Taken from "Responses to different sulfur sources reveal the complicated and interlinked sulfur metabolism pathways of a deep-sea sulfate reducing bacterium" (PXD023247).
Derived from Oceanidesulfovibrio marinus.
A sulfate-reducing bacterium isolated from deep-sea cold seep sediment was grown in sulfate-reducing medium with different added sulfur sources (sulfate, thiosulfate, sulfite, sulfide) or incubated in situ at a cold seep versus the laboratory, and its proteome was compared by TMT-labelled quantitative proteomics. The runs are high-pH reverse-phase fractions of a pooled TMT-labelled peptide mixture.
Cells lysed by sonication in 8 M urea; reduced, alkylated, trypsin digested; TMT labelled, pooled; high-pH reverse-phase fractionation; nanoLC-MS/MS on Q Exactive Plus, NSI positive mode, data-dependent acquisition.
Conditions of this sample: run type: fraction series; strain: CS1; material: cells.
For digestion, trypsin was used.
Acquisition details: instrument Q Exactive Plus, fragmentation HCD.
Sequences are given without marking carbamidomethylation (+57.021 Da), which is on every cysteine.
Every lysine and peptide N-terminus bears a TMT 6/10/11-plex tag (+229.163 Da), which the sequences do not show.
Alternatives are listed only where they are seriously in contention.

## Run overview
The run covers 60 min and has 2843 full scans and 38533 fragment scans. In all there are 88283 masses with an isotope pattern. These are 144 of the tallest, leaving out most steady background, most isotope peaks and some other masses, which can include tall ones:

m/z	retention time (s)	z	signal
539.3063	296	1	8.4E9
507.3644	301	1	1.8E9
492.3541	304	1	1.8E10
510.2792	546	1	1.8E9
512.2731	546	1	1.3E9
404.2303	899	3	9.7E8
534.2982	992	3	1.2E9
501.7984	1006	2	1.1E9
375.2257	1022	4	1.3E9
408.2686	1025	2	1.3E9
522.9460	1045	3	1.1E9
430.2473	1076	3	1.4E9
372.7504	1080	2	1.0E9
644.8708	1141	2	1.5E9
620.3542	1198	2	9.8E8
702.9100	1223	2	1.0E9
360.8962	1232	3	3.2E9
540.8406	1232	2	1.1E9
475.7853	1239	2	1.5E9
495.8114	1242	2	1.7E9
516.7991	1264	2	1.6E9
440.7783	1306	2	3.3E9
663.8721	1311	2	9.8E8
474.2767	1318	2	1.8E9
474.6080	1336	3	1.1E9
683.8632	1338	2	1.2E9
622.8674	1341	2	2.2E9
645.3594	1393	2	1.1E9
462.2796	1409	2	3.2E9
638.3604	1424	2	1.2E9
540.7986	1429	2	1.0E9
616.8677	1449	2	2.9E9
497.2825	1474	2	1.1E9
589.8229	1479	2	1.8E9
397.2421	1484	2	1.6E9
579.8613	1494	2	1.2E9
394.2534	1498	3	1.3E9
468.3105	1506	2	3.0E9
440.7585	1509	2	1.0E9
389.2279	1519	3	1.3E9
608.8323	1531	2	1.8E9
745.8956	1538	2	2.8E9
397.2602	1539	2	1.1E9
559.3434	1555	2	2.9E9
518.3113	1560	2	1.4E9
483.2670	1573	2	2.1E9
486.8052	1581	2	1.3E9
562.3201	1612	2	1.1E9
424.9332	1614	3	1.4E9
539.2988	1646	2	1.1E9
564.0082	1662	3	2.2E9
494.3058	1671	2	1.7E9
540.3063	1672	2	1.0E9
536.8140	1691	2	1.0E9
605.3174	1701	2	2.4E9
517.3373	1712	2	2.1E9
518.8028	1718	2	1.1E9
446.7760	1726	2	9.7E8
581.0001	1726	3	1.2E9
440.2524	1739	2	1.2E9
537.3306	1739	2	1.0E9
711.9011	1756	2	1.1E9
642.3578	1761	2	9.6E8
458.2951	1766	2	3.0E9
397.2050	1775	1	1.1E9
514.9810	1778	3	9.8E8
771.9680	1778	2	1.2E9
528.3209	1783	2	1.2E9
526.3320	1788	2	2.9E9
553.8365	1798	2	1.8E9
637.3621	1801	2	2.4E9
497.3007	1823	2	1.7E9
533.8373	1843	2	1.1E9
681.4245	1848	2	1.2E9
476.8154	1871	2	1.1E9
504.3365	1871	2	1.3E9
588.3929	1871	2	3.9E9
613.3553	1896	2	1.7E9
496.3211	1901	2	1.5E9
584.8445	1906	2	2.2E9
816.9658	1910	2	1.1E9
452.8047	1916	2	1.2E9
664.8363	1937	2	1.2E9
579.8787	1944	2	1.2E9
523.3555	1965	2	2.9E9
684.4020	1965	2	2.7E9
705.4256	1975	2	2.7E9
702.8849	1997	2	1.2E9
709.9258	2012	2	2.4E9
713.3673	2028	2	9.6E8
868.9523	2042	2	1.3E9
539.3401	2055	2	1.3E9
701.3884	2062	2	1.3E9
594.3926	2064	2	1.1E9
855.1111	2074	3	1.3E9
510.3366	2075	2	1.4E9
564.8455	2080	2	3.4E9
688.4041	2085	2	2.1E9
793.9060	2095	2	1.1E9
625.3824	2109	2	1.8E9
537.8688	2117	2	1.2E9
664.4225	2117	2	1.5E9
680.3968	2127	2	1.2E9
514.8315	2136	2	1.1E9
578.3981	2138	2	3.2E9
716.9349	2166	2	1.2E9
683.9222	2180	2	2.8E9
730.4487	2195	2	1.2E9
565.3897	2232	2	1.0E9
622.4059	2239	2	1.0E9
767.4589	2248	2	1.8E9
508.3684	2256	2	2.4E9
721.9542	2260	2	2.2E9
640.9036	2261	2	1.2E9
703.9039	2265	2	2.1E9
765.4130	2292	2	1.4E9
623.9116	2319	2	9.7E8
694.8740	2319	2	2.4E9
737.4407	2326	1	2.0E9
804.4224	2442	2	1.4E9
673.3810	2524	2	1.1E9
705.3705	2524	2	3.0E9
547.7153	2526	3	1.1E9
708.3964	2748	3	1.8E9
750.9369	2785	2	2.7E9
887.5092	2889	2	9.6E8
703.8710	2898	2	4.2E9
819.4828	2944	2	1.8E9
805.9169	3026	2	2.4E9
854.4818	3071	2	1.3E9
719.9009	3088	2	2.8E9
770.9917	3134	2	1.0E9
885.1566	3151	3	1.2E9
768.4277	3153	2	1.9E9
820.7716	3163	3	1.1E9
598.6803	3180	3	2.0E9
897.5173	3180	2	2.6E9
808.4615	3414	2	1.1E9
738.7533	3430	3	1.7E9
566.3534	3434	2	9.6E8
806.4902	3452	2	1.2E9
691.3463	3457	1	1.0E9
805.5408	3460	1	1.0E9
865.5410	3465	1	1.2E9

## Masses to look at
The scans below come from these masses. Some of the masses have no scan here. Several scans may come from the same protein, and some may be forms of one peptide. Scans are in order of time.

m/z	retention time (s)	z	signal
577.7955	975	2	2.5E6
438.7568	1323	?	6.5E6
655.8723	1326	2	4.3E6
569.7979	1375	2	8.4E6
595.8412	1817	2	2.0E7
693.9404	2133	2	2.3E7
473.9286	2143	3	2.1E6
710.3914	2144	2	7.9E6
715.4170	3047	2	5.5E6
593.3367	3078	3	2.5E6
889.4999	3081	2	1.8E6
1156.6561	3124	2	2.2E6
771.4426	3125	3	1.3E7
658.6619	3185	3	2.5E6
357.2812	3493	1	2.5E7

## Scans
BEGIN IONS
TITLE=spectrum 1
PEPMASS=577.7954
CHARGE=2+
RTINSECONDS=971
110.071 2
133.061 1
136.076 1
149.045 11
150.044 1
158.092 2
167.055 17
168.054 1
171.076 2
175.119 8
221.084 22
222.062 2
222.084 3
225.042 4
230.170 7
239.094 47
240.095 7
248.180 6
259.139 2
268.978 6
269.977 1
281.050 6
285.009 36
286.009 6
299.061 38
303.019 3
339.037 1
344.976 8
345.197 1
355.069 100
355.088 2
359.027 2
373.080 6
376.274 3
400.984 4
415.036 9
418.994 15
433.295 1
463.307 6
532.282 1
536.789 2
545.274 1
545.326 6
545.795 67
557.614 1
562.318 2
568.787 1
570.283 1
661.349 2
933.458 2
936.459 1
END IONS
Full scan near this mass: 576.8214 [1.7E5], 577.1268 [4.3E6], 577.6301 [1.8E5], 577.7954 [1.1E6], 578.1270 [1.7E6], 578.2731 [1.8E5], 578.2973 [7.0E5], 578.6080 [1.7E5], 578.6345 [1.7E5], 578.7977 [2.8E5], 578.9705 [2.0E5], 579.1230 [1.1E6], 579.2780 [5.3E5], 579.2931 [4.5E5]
Peptide: SSWAM[+15.9949]ATR 90%
Source protein: FtsX-like permease family protein (E8L03_00580, A0ABX6NA86)
Marked peaks:
175.119  y1
661.349  b4
158.092  y1-17
259.139  y2-17
562.318  a3
545.795  precursor-64(2+)
568.787  precursor-18(2+)
230.170  tag ion

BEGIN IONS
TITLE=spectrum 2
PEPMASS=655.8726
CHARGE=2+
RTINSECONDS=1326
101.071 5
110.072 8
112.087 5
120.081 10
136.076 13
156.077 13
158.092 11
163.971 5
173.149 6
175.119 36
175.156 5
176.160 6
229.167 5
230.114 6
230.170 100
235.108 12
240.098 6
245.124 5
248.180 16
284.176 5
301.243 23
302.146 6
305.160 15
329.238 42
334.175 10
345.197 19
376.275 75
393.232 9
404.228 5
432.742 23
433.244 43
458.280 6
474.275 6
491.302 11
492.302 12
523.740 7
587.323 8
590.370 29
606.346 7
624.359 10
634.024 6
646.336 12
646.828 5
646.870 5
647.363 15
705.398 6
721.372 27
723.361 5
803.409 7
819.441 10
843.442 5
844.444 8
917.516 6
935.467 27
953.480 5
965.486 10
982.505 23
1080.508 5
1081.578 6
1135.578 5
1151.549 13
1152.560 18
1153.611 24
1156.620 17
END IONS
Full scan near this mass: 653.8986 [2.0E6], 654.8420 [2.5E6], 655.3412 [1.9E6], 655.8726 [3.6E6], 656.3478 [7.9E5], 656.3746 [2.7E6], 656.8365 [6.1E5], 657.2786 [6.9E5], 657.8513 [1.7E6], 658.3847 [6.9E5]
Peptide: VYNDVDK 99%
Source protein: FtsX-like permease family protein (E8L03_00580, A0ABX6NA86)
Marked peaks:
376.275  y1
491.302  y2
590.370  y3
705.398  y4
819.441  y5
982.505  y6
329.238  b1
492.302  b2
606.346  b3
721.372  b4
935.467  b6
474.275  y2-17
965.486  y6-17
803.409  b5-17
301.243  a1
646.870  precursor-18(2+)
647.363  precursor-17(2+)
136.076  immonium Y
230.170  tag ion

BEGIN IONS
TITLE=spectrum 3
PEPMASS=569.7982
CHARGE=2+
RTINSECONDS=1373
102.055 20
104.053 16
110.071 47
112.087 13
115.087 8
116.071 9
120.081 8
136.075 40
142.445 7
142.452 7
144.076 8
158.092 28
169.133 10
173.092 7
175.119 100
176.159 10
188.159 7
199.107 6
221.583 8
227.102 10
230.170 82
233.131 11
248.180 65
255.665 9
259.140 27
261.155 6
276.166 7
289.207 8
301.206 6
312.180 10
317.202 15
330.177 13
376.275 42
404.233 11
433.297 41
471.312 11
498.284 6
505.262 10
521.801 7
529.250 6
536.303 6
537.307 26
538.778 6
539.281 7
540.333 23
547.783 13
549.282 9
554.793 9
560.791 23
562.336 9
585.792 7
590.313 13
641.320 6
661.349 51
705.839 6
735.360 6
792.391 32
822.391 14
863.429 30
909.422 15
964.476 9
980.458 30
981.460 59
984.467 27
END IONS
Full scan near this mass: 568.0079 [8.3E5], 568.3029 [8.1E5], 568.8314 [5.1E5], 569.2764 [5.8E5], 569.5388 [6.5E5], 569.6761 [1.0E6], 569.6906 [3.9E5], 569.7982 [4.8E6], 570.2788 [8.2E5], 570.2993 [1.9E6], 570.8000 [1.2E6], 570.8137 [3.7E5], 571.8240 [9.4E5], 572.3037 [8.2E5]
Peptide: SSWAMATR 99%
Source protein: FtsX-like permease family protein (E8L03_00580, A0ABX6NA86)
Marked peaks:
175.119  y1
276.166  y2
549.282  y5
735.360  y6
822.391  y7
317.202  b1
404.233  b2
590.313  b3
661.349  b4
792.391  b5
863.429  b6
964.476  b7
158.092  y1-17
259.140  y2-17
330.177  y3-17
289.207  a1
560.791  precursor-18(2+)
104.053  immonium M
112.087  immonium R-17
230.170  tag ion

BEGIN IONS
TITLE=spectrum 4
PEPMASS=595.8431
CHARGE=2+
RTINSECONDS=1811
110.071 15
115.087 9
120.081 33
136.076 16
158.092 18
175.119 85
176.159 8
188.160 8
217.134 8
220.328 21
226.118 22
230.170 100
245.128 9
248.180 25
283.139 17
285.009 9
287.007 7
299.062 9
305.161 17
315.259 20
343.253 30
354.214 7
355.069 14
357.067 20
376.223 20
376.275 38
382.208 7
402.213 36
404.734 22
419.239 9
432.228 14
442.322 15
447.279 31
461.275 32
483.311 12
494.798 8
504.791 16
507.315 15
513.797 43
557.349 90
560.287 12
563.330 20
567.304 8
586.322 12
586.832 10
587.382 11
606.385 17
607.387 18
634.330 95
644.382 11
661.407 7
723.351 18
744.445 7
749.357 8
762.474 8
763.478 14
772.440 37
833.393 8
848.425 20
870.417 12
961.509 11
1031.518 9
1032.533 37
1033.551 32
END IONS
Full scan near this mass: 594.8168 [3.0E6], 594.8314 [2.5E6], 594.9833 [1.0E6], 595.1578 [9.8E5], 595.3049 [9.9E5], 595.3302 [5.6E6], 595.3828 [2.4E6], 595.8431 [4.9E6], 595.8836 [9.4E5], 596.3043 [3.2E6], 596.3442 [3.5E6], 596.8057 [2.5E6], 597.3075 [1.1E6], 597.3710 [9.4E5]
Peptide: LVDSQPFR 99%
Source protein: FtsX-like permease family protein (E8L03_00580, A0ABX6NA86)
Marked peaks:
175.119  y1
419.239  y3
634.330  y5
749.357  y6
848.425  y7
343.253  b1
442.322  b2
557.349  b3
644.382  b4
772.440  b5
158.092  y1-17
305.161  y2-17
402.213  y3-17
315.259  a1
744.445  a5
586.832  precursor-18(2+)
120.081  immonium F
230.170  tag ion

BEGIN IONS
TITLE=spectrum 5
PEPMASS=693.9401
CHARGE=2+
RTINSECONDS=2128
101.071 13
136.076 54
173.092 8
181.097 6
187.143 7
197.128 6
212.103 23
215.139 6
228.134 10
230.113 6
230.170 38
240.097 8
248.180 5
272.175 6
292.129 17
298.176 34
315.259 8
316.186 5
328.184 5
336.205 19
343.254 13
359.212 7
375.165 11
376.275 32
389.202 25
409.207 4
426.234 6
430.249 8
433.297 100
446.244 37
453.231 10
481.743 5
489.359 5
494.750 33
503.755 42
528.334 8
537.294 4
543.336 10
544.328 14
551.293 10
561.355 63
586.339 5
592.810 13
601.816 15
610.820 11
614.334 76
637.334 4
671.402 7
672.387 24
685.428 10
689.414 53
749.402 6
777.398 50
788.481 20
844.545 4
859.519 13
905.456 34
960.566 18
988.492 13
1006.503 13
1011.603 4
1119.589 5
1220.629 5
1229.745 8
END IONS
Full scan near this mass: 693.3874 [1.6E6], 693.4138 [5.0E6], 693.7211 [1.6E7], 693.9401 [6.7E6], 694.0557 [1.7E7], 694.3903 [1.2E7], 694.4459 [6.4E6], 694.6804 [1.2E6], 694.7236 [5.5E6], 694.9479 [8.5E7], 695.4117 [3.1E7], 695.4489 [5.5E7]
Peptide: EAINQIIK 90%
Source protein: FtsX-like permease family protein (E8L03_00580, A0ABX6NA86)
Marked peaks:
376.275  y1
489.359  y2
844.545  y5
359.212  b1
430.249  b2
543.336  b3
1011.603  b7
685.428  precursor-17(2+)
101.071  immonium Q
230.170  tag ion
Further peaks fit a co-eluting peptide: TDPAYQTLTAVQQGK (3+, m/z 693.72): y2 433.297, b2 446.244, y3 561.355, b4 614.334, y4 689.414, b5 777.398, y5 788.481, y6 859.519, b6 905.456, y7 960.566, b7 1006.503, b8 1119.589, b9 1220.629

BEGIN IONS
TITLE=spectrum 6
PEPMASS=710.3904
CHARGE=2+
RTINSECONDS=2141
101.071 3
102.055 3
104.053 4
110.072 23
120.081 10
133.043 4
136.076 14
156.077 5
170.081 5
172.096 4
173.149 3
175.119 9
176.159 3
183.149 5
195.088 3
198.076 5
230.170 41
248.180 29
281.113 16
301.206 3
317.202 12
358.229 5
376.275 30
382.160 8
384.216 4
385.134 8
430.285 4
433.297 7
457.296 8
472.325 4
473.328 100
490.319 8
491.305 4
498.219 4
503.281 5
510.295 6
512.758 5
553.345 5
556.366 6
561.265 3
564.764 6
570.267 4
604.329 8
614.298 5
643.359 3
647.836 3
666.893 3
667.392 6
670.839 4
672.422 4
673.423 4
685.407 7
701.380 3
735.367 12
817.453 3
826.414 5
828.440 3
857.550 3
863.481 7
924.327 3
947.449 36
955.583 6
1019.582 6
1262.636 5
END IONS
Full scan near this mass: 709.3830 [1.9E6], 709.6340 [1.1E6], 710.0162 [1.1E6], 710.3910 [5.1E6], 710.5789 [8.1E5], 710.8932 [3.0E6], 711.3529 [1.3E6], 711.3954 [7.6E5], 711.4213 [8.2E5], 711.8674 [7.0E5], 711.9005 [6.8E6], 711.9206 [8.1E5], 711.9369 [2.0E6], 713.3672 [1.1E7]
Peptide: SWTMPDPK 99%
Source protein: FtsX-like permease family protein (E8L03_00580, A0ABX6NA86)
Marked peaks:
376.275  y1
473.328  y2
685.407  y4
317.202  b1
503.281  b2
604.329  b3
735.367  b4
947.449  b6
667.392  y4-18
701.380  precursor-18(2+)
104.053  immonium M
230.170  tag ion

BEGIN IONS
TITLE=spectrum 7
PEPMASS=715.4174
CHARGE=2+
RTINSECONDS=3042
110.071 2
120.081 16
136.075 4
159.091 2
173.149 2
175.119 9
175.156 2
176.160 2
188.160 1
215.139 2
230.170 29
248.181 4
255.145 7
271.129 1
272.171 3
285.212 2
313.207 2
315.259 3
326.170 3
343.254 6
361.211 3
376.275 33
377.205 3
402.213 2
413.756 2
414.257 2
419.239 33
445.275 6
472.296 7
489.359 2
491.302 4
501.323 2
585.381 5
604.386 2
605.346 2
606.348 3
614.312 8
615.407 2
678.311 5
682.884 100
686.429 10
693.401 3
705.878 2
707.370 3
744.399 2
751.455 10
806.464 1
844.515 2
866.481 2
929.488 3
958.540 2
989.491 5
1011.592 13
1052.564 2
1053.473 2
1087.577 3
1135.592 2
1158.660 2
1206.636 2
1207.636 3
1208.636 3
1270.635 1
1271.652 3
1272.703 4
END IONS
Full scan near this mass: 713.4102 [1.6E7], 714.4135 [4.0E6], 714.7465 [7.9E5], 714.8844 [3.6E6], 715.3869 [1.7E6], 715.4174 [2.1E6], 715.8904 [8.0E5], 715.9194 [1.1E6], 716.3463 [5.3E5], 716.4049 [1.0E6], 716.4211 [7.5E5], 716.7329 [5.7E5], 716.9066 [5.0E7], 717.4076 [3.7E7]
Peptide: LELTPIDFPR 99%
Source protein: FtsX-like permease family protein (E8L03_00580, A0ABX6NA86)
Marked peaks:
175.119  y1
272.171  y2
419.239  y3
744.399  y6
958.540  y8
1087.577  y9
343.254  b1
472.296  b2
585.381  b3
686.429  b4
1011.592  b7
1158.660  b8
255.145  y2-17
402.213  y3-17
315.259  a1
326.170  internal PID
120.081  immonium F
230.170  tag ion
Further peaks fit a co-eluting peptide: M[+15.9949]WDFLDK (2+, m/z 714.88): y1 376.275, y2 491.302, y3 604.386, b3 678.311, y4 751.455, y5 866.481, y6 1052.564

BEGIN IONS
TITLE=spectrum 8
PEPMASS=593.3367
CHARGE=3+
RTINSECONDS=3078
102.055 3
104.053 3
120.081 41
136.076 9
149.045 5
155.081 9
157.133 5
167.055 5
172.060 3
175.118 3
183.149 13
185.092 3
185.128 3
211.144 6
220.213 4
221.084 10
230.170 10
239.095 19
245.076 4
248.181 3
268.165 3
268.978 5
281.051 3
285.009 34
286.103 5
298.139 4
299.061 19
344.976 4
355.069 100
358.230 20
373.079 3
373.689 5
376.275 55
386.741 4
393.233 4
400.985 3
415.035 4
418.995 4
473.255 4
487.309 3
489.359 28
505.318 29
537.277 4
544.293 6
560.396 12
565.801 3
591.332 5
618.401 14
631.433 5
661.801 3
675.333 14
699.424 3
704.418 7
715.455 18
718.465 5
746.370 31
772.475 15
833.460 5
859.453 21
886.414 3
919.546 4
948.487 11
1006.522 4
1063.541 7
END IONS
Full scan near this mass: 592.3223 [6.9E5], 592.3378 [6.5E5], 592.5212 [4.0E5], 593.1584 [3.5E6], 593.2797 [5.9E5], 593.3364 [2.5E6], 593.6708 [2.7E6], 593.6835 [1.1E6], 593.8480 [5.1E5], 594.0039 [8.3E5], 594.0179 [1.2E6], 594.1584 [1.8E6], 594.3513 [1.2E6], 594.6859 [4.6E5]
Peptide: QDAMALFGPLEK 99%
Source protein: FtsX-like permease family protein (E8L03_00580, A0ABX6NA86)
Marked peaks:
376.275  y1
505.318  y2
618.401  y3
715.455  y4
772.475  y5
386.741  y5(2+)
919.546  y6
358.230  b1
473.255  b2
544.293  b3
675.333  b4
746.370  b5
859.453  b6
1006.522  b7
1063.541  b8
487.309  y2-18
155.081  internal GP
157.133  internal AL-28
183.149  internal PL-28
185.128  internal AL
211.144  internal PL
268.165  internal GPL
102.055  immonium E
104.053  immonium M
120.081  immonium F
230.170  tag ion

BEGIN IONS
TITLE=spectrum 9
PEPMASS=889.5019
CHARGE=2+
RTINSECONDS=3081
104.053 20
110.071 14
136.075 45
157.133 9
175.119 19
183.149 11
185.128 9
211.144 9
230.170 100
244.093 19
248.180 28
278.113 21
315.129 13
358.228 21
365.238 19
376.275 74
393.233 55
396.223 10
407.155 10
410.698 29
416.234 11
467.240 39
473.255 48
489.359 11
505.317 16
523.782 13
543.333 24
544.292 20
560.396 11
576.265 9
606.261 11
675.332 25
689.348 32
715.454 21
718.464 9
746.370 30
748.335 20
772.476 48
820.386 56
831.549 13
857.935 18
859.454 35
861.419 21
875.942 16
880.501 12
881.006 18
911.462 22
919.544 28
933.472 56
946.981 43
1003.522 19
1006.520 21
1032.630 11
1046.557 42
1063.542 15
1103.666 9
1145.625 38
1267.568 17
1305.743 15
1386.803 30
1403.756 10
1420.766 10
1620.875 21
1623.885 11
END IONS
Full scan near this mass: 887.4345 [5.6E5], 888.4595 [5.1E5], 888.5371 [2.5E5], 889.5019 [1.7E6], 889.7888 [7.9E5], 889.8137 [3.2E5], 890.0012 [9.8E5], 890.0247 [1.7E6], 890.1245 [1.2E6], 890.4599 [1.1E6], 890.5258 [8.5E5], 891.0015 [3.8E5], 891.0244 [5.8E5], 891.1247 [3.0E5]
Same neutral mass as scan 8, at another charge and at about the same time. Shared peaks include scan 8's b6, b7, b8, y1, y2, y4, y5 and y6.
Peptide: QDAMALFGPLEK 99%
Source protein: FtsX-like permease family protein (E8L03_00580, A0ABX6NA86)
Marked peaks:
376.275  y1
505.317  y2
715.454  y4
772.476  y5
919.544  y6
1032.630  y7
1103.666  y8
1305.743  y10
1420.766  y11
358.228  b1
473.255  b2
544.292  b3
675.332  b4
746.370  b5
859.454  b6
1006.520  b7
1063.542  b8
543.333  y8-18(2+)
880.501  precursor-18(2+)
104.053  immonium M
230.170  tag ion
881.006  precursor-18(2+)+i

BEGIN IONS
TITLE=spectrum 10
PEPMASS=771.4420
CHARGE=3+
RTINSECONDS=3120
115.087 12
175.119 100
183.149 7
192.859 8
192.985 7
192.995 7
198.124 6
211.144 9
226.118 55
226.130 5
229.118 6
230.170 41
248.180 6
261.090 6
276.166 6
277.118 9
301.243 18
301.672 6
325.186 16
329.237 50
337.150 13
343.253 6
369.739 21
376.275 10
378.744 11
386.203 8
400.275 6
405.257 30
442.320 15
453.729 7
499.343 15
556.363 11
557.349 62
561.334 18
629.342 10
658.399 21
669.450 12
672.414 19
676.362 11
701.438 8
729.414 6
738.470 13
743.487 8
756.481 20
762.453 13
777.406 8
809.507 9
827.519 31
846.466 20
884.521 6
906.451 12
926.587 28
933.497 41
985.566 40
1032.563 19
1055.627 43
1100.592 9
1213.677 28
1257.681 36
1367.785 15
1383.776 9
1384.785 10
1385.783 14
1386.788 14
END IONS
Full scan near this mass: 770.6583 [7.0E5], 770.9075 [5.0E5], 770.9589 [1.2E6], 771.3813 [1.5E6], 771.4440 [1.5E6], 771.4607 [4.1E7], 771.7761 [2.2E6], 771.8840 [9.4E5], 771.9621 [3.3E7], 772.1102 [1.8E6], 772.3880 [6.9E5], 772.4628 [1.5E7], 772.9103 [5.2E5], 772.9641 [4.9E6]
Peptide: GLVGLSAVEPQVSGLDATLTR 99%
Source protein: FtsX-like permease family protein (E8L03_00580, A0ABX6NA86)
Marked peaks:
175.119  y1
276.166  y2
561.334  y5
676.362  y6
846.466  y8
933.497  y9
1032.563  y10
1257.681  y12
629.342  y12(2+)
400.275  b2
499.343  b3
556.363  b4
669.450  b5
756.481  b6
827.519  b7
926.587  b8
1055.627  b9
738.470  b6-18
809.507  b7-18
325.186  internal PQV
230.170  tag ion

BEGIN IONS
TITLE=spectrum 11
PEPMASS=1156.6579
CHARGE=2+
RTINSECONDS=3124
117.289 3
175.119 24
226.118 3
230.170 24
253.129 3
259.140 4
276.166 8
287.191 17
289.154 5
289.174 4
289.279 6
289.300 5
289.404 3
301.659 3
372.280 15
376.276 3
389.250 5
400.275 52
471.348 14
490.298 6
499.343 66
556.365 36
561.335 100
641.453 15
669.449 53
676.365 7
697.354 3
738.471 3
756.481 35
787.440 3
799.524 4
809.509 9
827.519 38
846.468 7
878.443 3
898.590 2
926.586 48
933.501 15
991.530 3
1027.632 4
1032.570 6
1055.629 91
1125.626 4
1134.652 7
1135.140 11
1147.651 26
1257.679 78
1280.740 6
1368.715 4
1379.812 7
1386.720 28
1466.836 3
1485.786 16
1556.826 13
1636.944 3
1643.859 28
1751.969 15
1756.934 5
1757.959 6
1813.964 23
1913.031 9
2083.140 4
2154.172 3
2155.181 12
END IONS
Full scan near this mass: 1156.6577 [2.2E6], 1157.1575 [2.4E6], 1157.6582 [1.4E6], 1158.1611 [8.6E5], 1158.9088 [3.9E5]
Same neutral mass as scan 10, in a different charge state and at about the same time. Shared peaks include that scan's y1, y2, y5, y6, y8, y9, y10 and y12.
Peptide: GLVGLSAVEPQVSGLDATLTR 99%
Source protein: FtsX-like permease family protein (E8L03_00580, A0ABX6NA86)
Marked peaks:
175.119  y1
276.166  y2
389.250  y3
490.298  y4
561.335  y5
676.365  y6
846.468  y8
933.501  y9
1032.570  y10
1257.679  y12
1386.720  y13
1485.786  y14
1556.826  y15
1643.859  y16
1756.934  y17
1813.964  y18
1913.031  y19
287.191  b1
400.275  b2
499.343  b3
556.365  b4
669.449  b5
756.481  b6
827.519  b7
926.586  b8
1055.629  b9
1280.740  b11
1379.812  b12
1466.836  b13
1636.944  b15
1751.969  b16
259.140  y2-17
1368.715  y13-18
738.471  b6-18
809.509  b7-18
372.280  a2
471.348  a3
641.453  a5
799.524  a7
898.590  a8
1027.632  a9
1147.651  precursor-18(2+)
226.118  internal PQ
230.170  tag ion

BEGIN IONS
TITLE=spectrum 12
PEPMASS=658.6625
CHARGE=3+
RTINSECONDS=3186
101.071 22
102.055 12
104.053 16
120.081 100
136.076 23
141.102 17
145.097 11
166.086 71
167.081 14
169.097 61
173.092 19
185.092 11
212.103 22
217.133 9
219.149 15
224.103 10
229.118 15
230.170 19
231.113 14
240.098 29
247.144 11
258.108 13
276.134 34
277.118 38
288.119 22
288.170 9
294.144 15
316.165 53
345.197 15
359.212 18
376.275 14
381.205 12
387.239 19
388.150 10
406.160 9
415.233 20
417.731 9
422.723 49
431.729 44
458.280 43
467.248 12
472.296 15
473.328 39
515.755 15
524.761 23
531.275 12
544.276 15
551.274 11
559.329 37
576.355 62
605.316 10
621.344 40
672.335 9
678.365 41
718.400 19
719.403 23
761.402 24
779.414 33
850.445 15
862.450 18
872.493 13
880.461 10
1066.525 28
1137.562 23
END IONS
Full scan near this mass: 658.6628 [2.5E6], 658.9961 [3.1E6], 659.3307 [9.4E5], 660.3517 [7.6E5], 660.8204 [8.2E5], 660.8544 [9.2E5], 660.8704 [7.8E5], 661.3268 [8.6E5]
Peptide: not identified

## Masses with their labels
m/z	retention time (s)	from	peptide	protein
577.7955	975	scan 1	SSWAM[+15.9949]ATR	FtsX-like permease family protein (A0ABX6NA86)
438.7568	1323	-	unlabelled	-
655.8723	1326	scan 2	VYNDVDK	FtsX-like permease family protein (A0ABX6NA86)
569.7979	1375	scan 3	SSWAMATR	FtsX-like permease family protein (A0ABX6NA86)
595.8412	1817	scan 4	LVDSQPFR	FtsX-like permease family protein (A0ABX6NA86)
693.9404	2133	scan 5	EAINQIIK	FtsX-like permease family protein (A0ABX6NA86)
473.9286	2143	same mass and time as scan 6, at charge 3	SWTMPDPK	FtsX-like permease family protein (A0ABX6NA86)
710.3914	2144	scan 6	SWTMPDPK	FtsX-like permease family protein (A0ABX6NA86)
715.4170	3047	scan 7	LELTPIDFPR	FtsX-like permease family protein (A0ABX6NA86)
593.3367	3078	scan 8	QDAMALFGPLEK	FtsX-like permease family protein (A0ABX6NA86)
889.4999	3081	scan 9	QDAMALFGPLEK	FtsX-like permease family protein (A0ABX6NA86)
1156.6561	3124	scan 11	GLVGLSAVEPQVSGLDATLTR	FtsX-like permease family protein (A0ABX6NA86)
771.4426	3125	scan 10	GLVGLSAVEPQVSGLDATLTR	FtsX-like permease family protein (A0ABX6NA86)
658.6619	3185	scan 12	unlabelled	-
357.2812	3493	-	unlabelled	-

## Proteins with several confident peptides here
- Scans 1, 2, 3, 4, 5, 6, 7, 8, 9, 10 and 11: 8 peptides of FtsX-like permease family protein (E8L03_00580, A0ABX6NA86). These scans cover residues 82-89, 196-205, 211-222, 375-382, 891-905, 1135-1155 and 1457-1464 of its 1636 residues.